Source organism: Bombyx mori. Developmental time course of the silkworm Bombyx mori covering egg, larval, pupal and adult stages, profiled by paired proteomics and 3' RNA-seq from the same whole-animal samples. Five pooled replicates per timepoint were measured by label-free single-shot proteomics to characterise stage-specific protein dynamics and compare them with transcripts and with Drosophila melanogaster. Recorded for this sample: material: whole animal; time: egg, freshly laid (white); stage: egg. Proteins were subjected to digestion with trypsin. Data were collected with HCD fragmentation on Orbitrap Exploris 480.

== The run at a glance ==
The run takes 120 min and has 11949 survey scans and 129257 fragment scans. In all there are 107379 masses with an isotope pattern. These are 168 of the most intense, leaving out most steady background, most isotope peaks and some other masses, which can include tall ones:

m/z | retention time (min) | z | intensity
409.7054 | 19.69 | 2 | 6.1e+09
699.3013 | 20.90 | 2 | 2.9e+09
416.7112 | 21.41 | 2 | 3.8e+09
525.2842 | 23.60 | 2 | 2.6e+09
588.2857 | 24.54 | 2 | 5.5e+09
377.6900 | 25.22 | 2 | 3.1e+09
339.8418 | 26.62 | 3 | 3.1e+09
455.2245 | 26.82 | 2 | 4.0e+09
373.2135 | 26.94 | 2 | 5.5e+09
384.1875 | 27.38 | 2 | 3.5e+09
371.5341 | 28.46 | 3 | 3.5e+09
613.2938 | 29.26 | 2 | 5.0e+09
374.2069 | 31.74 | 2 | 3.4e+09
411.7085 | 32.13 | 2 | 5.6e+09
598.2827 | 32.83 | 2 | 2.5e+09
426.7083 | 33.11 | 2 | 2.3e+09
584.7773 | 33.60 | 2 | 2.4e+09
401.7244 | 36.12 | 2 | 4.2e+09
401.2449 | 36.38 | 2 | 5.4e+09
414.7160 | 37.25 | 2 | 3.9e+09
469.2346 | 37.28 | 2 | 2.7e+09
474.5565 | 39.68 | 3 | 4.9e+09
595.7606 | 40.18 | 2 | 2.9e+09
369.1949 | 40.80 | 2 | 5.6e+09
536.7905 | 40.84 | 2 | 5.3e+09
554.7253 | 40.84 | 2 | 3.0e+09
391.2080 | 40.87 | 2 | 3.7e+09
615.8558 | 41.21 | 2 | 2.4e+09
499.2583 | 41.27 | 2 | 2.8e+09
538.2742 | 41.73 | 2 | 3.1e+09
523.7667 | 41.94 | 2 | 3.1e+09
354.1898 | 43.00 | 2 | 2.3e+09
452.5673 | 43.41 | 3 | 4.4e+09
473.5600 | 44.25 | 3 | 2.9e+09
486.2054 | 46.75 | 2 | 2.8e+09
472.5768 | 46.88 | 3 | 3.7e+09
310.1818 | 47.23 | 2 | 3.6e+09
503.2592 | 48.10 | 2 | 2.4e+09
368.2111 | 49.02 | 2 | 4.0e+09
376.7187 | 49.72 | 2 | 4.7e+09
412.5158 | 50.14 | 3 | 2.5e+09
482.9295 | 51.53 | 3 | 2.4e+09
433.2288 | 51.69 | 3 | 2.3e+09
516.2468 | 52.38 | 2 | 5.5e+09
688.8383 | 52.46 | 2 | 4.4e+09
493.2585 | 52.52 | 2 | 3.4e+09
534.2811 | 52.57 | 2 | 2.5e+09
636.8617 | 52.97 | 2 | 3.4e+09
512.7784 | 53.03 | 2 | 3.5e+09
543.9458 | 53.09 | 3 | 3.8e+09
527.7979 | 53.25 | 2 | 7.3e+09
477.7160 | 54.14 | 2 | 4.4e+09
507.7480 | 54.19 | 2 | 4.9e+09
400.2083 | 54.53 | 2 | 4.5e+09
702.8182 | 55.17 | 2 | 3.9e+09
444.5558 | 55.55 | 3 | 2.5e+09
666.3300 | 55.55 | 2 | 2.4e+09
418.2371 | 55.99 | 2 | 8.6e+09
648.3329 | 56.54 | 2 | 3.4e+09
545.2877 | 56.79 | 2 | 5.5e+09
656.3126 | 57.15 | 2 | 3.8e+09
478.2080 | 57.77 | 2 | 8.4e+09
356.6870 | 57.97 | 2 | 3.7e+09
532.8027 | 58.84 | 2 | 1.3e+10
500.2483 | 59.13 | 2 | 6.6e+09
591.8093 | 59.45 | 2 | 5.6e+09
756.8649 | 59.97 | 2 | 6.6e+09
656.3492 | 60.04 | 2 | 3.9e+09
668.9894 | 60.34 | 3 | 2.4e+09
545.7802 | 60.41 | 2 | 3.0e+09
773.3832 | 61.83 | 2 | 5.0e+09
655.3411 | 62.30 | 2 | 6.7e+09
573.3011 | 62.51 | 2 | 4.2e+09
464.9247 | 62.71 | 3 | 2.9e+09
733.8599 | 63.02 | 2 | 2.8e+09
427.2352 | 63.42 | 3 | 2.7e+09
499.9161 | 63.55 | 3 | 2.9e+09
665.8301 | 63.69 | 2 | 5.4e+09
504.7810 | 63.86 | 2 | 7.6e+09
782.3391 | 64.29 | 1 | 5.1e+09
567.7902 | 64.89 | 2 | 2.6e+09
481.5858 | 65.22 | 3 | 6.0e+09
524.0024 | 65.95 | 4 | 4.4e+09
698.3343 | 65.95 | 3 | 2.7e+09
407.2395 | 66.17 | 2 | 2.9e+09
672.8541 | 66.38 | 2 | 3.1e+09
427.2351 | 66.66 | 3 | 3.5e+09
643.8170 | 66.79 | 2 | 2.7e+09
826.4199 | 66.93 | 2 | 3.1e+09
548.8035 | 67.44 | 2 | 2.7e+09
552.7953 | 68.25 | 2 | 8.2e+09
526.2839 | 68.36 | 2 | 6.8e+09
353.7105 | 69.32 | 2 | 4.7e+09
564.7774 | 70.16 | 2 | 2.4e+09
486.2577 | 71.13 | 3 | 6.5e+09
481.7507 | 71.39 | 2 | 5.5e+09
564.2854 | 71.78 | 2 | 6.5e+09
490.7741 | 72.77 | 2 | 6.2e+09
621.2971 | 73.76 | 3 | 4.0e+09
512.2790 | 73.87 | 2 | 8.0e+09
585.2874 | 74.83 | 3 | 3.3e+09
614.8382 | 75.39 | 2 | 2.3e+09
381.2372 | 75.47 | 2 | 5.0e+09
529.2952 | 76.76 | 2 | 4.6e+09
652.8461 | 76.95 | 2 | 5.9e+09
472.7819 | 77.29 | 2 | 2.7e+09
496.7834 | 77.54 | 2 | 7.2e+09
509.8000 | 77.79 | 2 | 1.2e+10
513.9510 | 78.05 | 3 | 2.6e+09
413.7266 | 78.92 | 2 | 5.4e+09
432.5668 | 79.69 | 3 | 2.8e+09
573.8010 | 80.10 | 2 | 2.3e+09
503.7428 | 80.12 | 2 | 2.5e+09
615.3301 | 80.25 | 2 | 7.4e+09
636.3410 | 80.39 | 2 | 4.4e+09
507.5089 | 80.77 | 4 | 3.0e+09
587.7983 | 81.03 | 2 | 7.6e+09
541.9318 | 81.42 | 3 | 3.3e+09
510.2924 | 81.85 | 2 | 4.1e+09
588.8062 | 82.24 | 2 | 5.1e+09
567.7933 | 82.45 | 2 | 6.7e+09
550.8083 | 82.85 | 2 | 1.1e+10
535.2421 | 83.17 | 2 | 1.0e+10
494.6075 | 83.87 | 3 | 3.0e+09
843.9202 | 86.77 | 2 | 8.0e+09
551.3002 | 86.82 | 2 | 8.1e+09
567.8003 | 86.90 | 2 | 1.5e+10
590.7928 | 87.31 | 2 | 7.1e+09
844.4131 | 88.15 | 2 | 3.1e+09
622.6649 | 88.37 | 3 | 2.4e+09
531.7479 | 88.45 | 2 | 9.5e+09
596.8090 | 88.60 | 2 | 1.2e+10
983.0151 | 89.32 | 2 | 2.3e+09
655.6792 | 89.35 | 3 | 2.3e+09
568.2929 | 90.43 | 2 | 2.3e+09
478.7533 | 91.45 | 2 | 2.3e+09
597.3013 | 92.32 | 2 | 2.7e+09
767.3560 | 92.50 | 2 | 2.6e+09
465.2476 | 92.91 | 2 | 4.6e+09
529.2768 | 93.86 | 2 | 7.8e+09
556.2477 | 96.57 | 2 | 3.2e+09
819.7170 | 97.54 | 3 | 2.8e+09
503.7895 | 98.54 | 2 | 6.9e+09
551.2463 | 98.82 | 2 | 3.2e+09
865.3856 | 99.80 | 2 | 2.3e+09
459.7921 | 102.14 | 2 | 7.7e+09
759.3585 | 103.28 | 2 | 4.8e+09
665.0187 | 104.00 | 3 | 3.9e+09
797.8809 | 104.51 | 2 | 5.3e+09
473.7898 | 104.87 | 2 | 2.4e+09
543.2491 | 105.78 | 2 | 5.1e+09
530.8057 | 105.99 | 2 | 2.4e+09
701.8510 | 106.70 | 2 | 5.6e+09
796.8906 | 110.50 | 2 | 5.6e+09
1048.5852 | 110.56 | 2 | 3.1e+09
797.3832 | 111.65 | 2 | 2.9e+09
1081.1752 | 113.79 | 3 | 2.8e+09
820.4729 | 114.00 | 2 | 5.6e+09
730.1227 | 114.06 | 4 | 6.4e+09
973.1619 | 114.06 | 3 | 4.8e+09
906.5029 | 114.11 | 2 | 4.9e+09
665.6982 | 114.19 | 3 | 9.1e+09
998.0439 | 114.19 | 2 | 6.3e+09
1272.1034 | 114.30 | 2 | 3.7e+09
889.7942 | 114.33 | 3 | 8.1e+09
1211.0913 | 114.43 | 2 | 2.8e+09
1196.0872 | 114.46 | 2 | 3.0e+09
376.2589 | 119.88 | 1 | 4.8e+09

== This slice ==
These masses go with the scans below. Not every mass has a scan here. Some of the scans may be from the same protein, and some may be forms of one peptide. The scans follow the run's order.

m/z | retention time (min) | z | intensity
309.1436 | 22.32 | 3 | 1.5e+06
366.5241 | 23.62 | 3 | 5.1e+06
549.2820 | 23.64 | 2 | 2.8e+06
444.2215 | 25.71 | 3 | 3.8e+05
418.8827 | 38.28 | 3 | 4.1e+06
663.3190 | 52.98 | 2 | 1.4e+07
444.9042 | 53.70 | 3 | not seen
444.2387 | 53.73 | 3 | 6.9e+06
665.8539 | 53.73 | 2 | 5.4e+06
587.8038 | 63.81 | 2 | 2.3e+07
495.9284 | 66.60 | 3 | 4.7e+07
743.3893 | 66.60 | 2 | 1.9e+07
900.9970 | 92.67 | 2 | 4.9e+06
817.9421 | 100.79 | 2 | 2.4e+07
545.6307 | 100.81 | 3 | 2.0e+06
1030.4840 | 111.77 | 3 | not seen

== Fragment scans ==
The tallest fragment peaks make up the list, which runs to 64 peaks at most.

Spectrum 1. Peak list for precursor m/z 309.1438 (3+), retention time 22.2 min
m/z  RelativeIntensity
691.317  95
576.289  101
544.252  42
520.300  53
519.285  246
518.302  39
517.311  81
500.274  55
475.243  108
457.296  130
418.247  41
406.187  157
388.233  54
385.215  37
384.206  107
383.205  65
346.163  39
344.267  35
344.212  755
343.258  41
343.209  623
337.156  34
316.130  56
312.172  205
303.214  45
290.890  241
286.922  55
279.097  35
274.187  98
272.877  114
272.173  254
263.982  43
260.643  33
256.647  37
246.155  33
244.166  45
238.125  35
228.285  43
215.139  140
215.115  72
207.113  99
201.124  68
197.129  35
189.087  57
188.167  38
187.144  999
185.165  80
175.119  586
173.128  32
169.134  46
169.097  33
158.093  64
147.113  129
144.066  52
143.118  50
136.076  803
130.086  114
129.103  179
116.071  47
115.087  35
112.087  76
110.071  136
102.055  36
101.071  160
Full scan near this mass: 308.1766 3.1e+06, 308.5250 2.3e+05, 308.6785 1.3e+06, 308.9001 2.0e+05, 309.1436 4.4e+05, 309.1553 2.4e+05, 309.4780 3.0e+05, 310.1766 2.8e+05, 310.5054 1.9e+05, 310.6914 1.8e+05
Ions assigned: 136.076 [Y immonium] | 175.119 [y1] | 110.071 [H immonium] | 475.243 [y3] | 576.289 [y4] | 207.113 [a2] | 691.317 [y5] | 112.087 [R-NH3 immonium] | 158.093 [y1-NH3] | 346.163 [y5++] | 238.125 [y3++] | 337.156 [y5-H2O++]
Top candidate: AYDTYHR, probability 0.98
Source protein: Protein-lysine N-trimethyltransferase SMYD5 (101736384, A0A8R1WE22)

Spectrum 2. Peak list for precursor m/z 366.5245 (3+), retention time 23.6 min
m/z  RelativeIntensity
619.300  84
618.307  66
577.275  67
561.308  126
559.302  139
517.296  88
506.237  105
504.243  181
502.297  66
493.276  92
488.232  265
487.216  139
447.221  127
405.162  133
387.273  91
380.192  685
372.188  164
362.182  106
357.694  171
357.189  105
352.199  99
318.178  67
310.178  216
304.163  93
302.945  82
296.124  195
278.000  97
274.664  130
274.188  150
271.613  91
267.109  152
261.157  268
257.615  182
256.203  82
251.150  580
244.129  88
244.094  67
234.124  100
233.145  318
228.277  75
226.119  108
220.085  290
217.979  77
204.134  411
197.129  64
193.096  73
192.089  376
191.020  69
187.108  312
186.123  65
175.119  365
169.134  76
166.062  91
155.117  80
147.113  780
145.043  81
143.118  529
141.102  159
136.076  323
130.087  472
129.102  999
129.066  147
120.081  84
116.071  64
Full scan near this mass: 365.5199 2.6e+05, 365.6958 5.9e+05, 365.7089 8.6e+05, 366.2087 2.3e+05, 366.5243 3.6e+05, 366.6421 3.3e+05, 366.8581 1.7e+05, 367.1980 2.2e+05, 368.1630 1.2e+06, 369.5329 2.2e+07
Ions assigned: 129.102 [y1-H2O] | 147.113 [y1] | 380.192 [b3] | 251.150 [b2] | 130.087 [y1-NH3] | 261.157 [y2] | 504.243 [y4] | 372.188 [y3-H2O] | 487.216 [y4-NH3] | 362.182 [b3-H2O] | 352.199 [a3] | 493.276 [b4] | 244.129 [y2-NH3]
Top candidate: LHELTNENK, probability 0.99
Source protein: Hikeshi-like domain-containing protein (101741726, A0A8R1WL62)

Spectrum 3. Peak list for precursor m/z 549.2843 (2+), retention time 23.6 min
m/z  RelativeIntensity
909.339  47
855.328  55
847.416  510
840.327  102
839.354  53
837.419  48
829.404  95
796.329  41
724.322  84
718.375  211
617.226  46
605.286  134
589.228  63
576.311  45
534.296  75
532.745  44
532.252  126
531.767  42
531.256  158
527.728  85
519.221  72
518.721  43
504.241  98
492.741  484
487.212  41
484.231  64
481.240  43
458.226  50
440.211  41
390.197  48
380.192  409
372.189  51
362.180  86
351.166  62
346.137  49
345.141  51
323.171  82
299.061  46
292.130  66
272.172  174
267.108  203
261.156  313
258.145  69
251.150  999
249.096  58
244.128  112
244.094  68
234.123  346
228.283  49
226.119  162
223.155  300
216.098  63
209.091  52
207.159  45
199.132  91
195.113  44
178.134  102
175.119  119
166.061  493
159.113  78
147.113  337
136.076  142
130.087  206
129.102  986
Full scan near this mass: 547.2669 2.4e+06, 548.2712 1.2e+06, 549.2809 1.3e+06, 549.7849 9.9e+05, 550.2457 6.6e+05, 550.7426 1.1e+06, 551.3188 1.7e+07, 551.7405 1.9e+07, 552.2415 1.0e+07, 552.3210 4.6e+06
Same neutral mass as scan 2, in a different charge state and at about the same time. Recurring here: that scan's b2, b3, y1, y2 and y4.
Ions assigned: 251.150 [b2] | 129.102 [y1-H2O] | 847.416 [y7] | 492.741 [y8++] | 380.192 [b3] | 147.113 [y1] | 261.156 [y2] | 223.155 [a2] | 718.375 [y6] | 130.087 [y1-NH3] | 267.108 [internal HE] | 605.286 [y5] | 244.128 [y2-NH3] | 504.241 [y4] | 829.404 [y7-H2O] | 362.180 [b3-H2O] | 244.094 [internal NE] | 484.231 [y8-NH3++] | 216.098 [internal TN] | 249.096 [internal HE-H2O] | 345.141 [internal TNE] | 372.189 [y3-H2O] | 458.226 [internal ELTN] | 390.197 [y3] | 576.311 [b5-H2O] | 481.240 [internal HELT] | 487.212 [y4-NH3]
Top candidate: LHELTNENK, probability 0.99
Source protein: Hikeshi-like domain-containing protein (101741726, A0A8R1WL62)

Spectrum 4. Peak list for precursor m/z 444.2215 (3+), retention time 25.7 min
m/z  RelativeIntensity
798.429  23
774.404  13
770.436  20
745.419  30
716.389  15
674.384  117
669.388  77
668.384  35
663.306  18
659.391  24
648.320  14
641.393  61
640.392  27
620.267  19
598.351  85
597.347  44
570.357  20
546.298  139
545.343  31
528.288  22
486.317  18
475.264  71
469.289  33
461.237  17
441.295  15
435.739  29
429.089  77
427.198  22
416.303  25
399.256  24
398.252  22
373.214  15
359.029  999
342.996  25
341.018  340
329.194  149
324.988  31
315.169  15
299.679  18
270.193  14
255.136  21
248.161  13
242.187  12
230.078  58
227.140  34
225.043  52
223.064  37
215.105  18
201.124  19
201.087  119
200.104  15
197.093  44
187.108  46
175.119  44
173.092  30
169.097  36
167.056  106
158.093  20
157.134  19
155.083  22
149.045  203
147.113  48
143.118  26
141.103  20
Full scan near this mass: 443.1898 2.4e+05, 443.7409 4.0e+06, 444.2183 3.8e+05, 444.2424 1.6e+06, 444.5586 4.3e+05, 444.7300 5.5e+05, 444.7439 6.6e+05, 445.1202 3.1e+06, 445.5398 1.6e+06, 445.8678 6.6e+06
Ions assigned: 674.384 [y5] | 175.119 [y1] | 545.343 [y4] | 745.419 [y6] | 143.118 [a2] | 416.303 [y3] | 158.093 [y1-NH3] | 373.214 [y6++]
Top candidate: LGGGEGDAEELKR, probability 0.55; else another sequence or form, probability 0.45
Source protein: non-specific serine/threonine protein kinase (A0A8R1WF19), if the peptide is right
Probably co-isolated: RLQAQAEA, charge 2, m/z 443.74; its peaks: 270.193 [b2] | 398.252 [b3] | 469.289 [b4] | 597.347 [b5] | 668.384 [b6]

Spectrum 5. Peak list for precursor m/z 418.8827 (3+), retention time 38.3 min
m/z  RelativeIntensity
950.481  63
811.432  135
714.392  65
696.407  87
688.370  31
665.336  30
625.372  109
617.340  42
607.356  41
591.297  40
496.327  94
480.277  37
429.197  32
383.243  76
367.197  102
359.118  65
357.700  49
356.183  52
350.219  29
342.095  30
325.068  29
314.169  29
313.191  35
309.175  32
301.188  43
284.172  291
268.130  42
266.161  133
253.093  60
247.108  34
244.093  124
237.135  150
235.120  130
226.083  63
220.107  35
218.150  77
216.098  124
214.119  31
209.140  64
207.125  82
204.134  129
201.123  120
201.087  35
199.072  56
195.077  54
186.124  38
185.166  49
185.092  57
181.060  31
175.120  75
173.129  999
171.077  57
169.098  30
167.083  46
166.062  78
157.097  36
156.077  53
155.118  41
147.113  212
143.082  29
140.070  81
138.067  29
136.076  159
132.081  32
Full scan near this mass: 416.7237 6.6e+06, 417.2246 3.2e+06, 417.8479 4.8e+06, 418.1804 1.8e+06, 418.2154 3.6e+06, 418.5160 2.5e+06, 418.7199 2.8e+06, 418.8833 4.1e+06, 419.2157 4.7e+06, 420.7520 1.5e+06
Ions assigned: 173.129 [a2] | 284.172 [y2] | 147.113 [y1] | 237.135 [internal VH] | 811.432 [y7] | 266.161 [y2-H2O] | 244.093 [internal NE] | 216.098 [internal NE-CO] | 201.123 [b2] | 625.372 [y5] | 496.327 [y4] | 696.407 [y6] | 383.243 [y3] | 209.140 [internal VH-CO] | 226.083 [internal NE-H2O] | 607.356 [y5-H2O] | 186.124 [internal VN-CO] | 201.087 [internal AE] | 313.191 [y5++] | 429.197 [internal DAEL] | 214.119 [internal VN] | 350.219 [internal LVH]
Top candidate: TVNEDAELVHK, probability 0.99
Source protein: Protein-lysine N-trimethyltransferase SMYD5 (101736384, A0A8R1WE22)

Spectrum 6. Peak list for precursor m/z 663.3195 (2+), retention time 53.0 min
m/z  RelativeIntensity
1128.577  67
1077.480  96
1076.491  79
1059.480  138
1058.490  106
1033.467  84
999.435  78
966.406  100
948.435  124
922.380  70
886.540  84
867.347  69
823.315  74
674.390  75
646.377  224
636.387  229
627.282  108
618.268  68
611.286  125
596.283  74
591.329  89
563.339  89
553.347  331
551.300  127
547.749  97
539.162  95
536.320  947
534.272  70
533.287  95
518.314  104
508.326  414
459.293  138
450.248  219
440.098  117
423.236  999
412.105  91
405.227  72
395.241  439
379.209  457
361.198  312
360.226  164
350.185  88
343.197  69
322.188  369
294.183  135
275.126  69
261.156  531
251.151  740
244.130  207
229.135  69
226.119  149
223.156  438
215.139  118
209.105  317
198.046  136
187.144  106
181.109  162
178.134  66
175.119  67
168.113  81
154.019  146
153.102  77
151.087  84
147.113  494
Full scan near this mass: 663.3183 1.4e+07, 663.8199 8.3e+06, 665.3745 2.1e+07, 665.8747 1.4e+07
Ions assigned: no ion series assigned
Top candidate: unassigned

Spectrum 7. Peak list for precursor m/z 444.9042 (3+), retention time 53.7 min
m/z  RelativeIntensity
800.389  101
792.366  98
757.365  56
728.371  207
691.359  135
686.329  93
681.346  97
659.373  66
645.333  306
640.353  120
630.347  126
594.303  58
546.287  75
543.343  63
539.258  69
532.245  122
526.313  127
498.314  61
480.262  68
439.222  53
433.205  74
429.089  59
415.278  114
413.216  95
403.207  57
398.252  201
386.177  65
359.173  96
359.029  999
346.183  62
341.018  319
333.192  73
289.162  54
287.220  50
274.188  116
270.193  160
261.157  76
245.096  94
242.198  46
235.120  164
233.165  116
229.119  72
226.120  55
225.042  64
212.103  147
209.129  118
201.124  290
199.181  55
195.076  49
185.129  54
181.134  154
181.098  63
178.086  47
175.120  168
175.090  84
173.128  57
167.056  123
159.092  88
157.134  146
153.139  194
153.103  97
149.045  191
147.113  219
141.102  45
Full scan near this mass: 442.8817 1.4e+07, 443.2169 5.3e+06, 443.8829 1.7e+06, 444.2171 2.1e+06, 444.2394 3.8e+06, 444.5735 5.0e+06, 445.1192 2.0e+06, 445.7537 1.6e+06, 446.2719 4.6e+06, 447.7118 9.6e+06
Ions assigned: 147.113 [y1] | 398.252 [b3] | 270.193 [b2] | 691.359 [y5] | 526.313 [b4] | 640.353 [b5] | 159.092 [W immonium] | 333.192 [y2] | 480.262 [y3] | 346.183 [y5++] | 498.314 [a4] | 594.303 [y4] | 403.207 [y6++] | 242.198 [a2]
Top candidate: RLQQNPNFWK selected as M+2, probability 0.90
Source protein: Hikeshi-like domain-containing protein (101741726, A0A8R1WL62)

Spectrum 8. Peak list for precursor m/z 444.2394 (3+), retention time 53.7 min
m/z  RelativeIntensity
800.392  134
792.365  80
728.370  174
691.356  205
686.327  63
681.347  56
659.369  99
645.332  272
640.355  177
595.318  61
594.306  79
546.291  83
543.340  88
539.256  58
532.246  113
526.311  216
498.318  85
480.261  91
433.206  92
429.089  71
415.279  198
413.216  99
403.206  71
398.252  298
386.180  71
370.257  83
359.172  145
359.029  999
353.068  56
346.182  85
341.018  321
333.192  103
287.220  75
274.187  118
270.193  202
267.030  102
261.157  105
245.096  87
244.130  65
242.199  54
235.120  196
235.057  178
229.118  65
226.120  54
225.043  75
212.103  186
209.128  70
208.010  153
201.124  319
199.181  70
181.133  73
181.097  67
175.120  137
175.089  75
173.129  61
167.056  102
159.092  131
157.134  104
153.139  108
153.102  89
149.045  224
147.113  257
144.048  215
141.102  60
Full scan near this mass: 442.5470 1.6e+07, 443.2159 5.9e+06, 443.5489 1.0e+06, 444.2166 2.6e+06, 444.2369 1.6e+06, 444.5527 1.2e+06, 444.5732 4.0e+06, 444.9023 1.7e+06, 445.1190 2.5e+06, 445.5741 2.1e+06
Ions assigned: 398.252 [b3] | 147.113 [y1] | 526.311 [b4] | 691.356 [y5] | 270.193 [b2] | 640.355 [b5] | 359.172 [internal PNF] | 159.092 [W immonium] | 333.192 [y2] | 480.261 [y3] | 498.318 [a4] | 346.182 [y5++] | 370.257 [a3] | 594.306 [y4] | 403.206 [y6++] | 242.199 [a2]
Top candidate: RLQQNPNFWK, probability 0.99
Source protein: Hikeshi-like domain-containing protein (101741726, A0A8R1WL62)

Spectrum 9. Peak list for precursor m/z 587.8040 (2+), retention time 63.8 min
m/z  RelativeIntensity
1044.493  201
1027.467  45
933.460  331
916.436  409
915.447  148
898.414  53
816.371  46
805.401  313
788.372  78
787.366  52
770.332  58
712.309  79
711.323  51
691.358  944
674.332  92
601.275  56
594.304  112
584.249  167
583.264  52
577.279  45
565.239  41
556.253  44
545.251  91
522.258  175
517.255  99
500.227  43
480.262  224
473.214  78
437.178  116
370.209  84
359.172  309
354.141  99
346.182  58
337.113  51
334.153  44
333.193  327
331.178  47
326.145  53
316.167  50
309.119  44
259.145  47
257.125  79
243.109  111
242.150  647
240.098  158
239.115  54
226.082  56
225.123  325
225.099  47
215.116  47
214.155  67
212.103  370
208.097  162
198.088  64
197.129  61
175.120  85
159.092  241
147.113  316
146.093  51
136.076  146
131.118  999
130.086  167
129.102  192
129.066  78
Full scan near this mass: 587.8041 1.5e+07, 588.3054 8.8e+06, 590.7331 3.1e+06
Against scan 8, the neutral mass is about 156.10 Da lighter. Recurring here: scan 8's y1, y2, y3, y4, y5 and y5++. Shifted by that mass: that scan's b3 to 242.150 (b2 here), b4 to 370.209 (b3 here).
Ions assigned: 691.358 [y5] | 242.150 [b2] | 916.436 [y7-NH3] | 212.103 [internal NP] | 933.460 [y7] | 333.193 [y2] | 225.123 [b2-NH3] | 147.113 [y1] | 805.401 [y6] | 359.172 [internal PNF] | 159.092 [W immonium] | 480.262 [y3] | 1044.493 [y8-NH3] | 129.102 [y1-H2O] | 130.086 [y1-NH3] | 594.304 [y4] | 243.109 [internal QN] | 674.332 [y5-NH3] | 545.251 [internal PNFW] | 370.209 [b3] | 257.125 [internal QQ] | 473.214 [internal NPNF] | 788.372 [y6-NH3] | 214.155 [a2] | 346.182 [y5++] | 326.145 [internal NPN] | 316.167 [y2-NH3] | 215.116 [internal QN-CO] | 577.279 [y4-NH3]
Top candidate: LQQNPNFWK, probability 0.99
Source protein: Hikeshi-like domain-containing protein (101741726, A0A8R1WL62)

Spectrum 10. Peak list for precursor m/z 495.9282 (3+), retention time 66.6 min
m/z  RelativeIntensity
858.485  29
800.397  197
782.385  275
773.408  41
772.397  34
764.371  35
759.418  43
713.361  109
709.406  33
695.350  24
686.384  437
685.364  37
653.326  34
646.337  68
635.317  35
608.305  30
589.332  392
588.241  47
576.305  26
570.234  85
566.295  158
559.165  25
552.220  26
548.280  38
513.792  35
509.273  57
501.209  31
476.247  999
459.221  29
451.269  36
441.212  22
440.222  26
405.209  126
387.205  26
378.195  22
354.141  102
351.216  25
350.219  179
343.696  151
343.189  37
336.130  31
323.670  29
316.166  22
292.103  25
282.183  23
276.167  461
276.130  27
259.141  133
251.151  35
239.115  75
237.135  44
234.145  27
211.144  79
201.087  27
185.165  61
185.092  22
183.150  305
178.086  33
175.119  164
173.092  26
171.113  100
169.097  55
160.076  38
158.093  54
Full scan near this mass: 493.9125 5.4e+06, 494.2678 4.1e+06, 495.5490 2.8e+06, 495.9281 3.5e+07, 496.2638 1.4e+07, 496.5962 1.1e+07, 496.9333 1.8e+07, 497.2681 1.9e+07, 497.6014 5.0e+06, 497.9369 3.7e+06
Ions assigned: 476.247 [y4] | 276.167 [y2] | 686.384 [y6] | 589.332 [y5] | 183.150 [internal PI-CO] | 782.385 [b7-H2O] | 800.397 [b7] | 350.219 [b3] | 175.119 [y1] | 566.295 [b5] | 343.696 [y6++] | 259.141 [y2-NH3] | 405.209 [y3] | 713.361 [b6] | 354.141 [internal HTD] | 211.144 [internal PI] | 239.115 [internal HT] | 185.165 [a2] | 158.093 [y1-NH3] | 237.135 [internal VH] | 773.408 [y7] | 548.280 [b5-H2O] | 685.364 [a6] | 451.269 [b4] | 772.397 [a7] | 336.130 [internal HTD-H2O] | 501.209 [internal HTDF] | 459.221 [y4-NH3] | 201.087 [internal AE] | 440.222 [b8-H2O++] | 173.092 [internal AE-CO] | 695.350 [b6-H2O] | 282.183 [internal PIA] | 185.092 [internal SP]
Top candidate: LVHTDFSPIAETR, probability 0.99
Source protein: Hikeshi-like domain-containing protein (101741726, A0A8R1WL62)

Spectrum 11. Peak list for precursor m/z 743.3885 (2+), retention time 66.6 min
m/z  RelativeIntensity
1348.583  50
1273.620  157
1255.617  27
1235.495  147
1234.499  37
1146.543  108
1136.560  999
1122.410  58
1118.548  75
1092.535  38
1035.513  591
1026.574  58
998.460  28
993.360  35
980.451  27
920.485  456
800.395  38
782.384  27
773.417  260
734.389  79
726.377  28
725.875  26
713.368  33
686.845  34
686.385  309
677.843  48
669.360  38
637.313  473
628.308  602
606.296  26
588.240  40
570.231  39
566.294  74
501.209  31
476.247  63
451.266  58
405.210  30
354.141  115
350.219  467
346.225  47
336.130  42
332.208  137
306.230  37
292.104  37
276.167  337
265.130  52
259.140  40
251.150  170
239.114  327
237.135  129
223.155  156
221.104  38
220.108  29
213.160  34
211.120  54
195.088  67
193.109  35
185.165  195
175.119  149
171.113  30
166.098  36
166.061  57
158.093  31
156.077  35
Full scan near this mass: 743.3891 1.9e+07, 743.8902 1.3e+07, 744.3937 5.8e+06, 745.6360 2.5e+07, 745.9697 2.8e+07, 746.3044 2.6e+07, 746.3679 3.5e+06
Same neutral mass as scan 10, at another charge and at about the same time. Recurring here: that scan's b6, b7, y1, y2, y3, y4, y6 and y7.
Ions assigned: 1136.560 [y10] | 628.308 [y11-H2O++] | 1035.513 [y9] | 637.313 [y11++] | 350.219 [b3] | 920.485 [y8] | 276.167 [y2] | 239.114 [internal HT] | 686.385 [y6] | 773.417 [y7] | 185.165 [a2] | 1273.620 [y11] | 175.119 [y1] | 332.208 [b3-H2O] | 237.135 [internal VH] | 354.141 [internal HTD] | 734.389 [precursor-H2O++] | 1118.548 [y10-H2O] | 566.294 [b5] | 476.247 [y4] | 451.266 [b4] | 211.120 [internal HT-CO] | 677.843 [y12-H2O++] | 336.130 [internal HTD-H2O] | 259.140 [y2-NH3] | 221.104 [internal HT-H2O] | 800.395 [b7] | 669.360 [y6-NH3] | 686.845 [y12++] | 213.160 [b2] | 713.368 [b6] | 501.209 [internal HTDF] | 158.093 [y1-NH3] | 405.210 [y3] | 1255.617 [y11-H2O] | 782.384 [b7-H2O]
Top candidate: LVHTDFSPIAETR, probability 0.99
Source protein: Hikeshi-like domain-containing protein (101741726, A0A8R1WL62)

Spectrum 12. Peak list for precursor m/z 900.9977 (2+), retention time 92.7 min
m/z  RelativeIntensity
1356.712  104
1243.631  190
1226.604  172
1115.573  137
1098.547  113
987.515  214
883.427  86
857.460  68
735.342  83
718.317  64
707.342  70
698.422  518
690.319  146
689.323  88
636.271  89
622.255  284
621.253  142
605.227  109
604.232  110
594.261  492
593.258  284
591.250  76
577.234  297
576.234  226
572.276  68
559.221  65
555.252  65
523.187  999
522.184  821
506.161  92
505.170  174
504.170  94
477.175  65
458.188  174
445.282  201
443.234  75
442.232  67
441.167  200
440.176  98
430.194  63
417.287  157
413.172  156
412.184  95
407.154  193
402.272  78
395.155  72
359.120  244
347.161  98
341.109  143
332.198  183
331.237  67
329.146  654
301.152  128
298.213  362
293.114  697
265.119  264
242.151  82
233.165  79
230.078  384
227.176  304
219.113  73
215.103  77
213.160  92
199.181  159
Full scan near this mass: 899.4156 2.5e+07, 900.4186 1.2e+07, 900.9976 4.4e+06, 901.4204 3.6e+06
Ions assigned: 698.422 [y7] | 298.213 [b3] | 227.176 [b2] | 987.515 [y10] | 445.282 [b4] | 1243.631 [y12] | 332.198 [internal LAF] | 1226.604 [y12-NH3] | 199.181 [a2] | 417.287 [a4] | 1115.573 [y11] | 1098.547 [y11-NH3] | 1356.712 [y13] | 412.184 [internal DPQA] | 402.272 [y4] | 331.237 [y3] | 442.232 [y9-NH3++]
Top candidate: ILAFIQQSSDPQAAALK, probability 0.99
Source protein: Protein-lysine N-trimethyltransferase SMYD5 (101736384, A0A8R1WE22)

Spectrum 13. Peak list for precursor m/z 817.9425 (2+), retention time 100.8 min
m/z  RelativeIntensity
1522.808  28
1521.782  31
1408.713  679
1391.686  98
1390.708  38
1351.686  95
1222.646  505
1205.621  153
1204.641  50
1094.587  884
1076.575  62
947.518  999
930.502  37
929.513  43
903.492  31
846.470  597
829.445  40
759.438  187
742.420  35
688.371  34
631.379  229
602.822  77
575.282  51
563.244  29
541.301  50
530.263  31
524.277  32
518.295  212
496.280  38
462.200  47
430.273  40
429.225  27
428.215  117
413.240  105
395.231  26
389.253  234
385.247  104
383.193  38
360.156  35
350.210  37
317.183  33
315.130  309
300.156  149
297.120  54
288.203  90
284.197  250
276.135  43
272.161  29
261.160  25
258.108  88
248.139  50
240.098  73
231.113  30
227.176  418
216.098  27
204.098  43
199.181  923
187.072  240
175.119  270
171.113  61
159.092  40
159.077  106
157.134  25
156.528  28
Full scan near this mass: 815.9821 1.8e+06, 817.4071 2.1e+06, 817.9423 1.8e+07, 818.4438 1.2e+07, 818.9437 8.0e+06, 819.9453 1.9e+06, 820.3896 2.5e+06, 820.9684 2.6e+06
Ions assigned: 947.518 [y8] | 199.181 [a2] | 1094.587 [y9] | 1408.713 [y12] | 846.470 [y7] | 1222.646 [y10] | 227.176 [b2] | 315.130 [internal GEQ] | 175.119 [y1] | 284.197 [b3] | 187.072 [internal GE] | 389.253 [y3] | 631.379 [y5] | 518.295 [y4] | 759.438 [y6] | 1205.621 [y10-NH3] | 300.156 [internal LGE] | 428.215 [internal LGEQ] | 159.077 [internal GE-CO] | 413.240 [b4] | 385.247 [a4] | 1391.686 [y12-NH3] | 1351.686 [y11] | 288.203 [y2] | 258.108 [internal EQ] | 602.822 [y10-H2O++] | 240.098 [internal EQ-H2O] | 1076.575 [y9-H2O] | 171.113 [internal LG] | 297.120 [internal GEQ-H2O] | 248.139 [internal QF-CO] | 1204.641 [y10-H2O] | 541.301 [b5] | 462.200 [internal GEQF] | 929.513 [y8-H2O] | 276.135 [internal QF] | 829.445 [y7-NH3] | 1390.708 [y12-H2O] | 688.371 [b6] | 524.277 [b5-NH3] | 1521.782 [y13] | 216.098 [internal SQ] | 395.231 [b4-H2O]
Top candidate: LLGEQFTSQLETLR, probability 0.99
Source protein: Protein-lysine N-trimethyltransferase SMYD5 (101736384, A0A8R1WE22)

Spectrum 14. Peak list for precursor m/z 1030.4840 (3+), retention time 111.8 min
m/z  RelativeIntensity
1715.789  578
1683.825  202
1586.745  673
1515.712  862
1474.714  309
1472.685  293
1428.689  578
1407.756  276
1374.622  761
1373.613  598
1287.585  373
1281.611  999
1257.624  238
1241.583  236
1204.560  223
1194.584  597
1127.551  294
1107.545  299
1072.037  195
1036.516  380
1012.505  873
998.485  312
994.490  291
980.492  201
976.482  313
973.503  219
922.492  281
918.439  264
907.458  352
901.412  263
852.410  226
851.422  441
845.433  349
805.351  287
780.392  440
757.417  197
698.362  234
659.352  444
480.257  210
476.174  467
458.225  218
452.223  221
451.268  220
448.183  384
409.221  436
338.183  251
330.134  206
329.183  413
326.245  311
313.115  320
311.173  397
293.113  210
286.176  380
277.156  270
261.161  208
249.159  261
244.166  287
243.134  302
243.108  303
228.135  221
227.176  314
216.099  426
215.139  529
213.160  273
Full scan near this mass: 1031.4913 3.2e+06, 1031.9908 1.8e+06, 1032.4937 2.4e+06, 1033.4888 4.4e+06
Ions assigned: 1374.622 [y11 isotope] | 1373.613 [y11] | 851.422 [y7] | 780.392 [y6] | 409.221 [y3] | 998.485 [y8] | 1472.685 [y12] | 805.351 [b7] | 918.439 [b8] | 901.412 [b8-NH3] | 338.183 [y2] | 480.257 [y4]
Top candidate: QYNQGDVILEEDPLVSC[Carbamidomethyl]QFAWNAAYR selected as M+3, probability 0.90
Source protein: Protein-lysine N-trimethyltransferase SMYD5 (101736384, A0A8R1WE22)

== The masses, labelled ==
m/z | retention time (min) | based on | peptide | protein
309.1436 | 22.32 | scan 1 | AYDTYHR | Protein-lysine N-trimethyltransferase SMYD5 (A0A8R1WE22)
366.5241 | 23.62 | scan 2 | LHELTNENK | Hikeshi-like domain-containing protein (A0A8R1WL62)
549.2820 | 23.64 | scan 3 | LHELTNENK | Hikeshi-like domain-containing protein (A0A8R1WL62)
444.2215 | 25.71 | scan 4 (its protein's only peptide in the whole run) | LGGGEGDAEELKR (uncertain) | non-specific serine/threonine protein kinase (A0A8R1WF19), if the peptide is right (rests on one peptide)
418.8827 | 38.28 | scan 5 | TVNEDAELVHK | Protein-lysine N-trimethyltransferase SMYD5 (A0A8R1WE22)
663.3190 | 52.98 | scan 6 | unknown | -
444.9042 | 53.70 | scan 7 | RLQQNPNFWK selected as M+2 | Hikeshi-like domain-containing protein (A0A8R1WL62)
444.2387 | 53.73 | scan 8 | RLQQNPNFWK | Hikeshi-like domain-containing protein (A0A8R1WL62)
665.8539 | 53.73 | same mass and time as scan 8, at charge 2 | RLQQNPNFWK | Hikeshi-like domain-containing protein (A0A8R1WL62)
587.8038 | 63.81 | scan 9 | LQQNPNFWK | Hikeshi-like domain-containing protein (A0A8R1WL62)
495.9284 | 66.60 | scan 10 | LVHTDFSPIAETR | Hikeshi-like domain-containing protein (A0A8R1WL62)
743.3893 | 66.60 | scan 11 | LVHTDFSPIAETR | Hikeshi-like domain-containing protein (A0A8R1WL62)
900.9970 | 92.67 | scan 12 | ILAFIQQSSDPQAAALK | Protein-lysine N-trimethyltransferase SMYD5 (A0A8R1WE22)
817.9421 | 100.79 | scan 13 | LLGEQFTSQLETLR | Protein-lysine N-trimethyltransferase SMYD5 (A0A8R1WE22)
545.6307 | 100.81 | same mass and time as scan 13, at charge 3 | LLGEQFTSQLETLR | Protein-lysine N-trimethyltransferase SMYD5 (A0A8R1WE22)
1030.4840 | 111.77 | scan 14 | QYNQGDVILEEDPLVSC[Carbamidomethyl]QFAWNAAYR selected as M+3 | Protein-lysine N-trimethyltransferase SMYD5 (A0A8R1WE22)

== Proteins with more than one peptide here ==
- Scans 1, 5, 12, 13 and 14: 5 peptides of Protein-lysine N-trimethyltransferase SMYD5 (101736384, A0A8R1WE22). These scans cover residues 22-47, 108-114, 152-168 and 176-200 of its 384 residues.
- Scans 2, 3, 7, 8, 9, 10 and 11: 4 peptides of Hikeshi-like domain-containing protein (101741726, A0A8R1WL62). These scans cover residues 13-25, 93-101 and 191-200 of its 201 residues.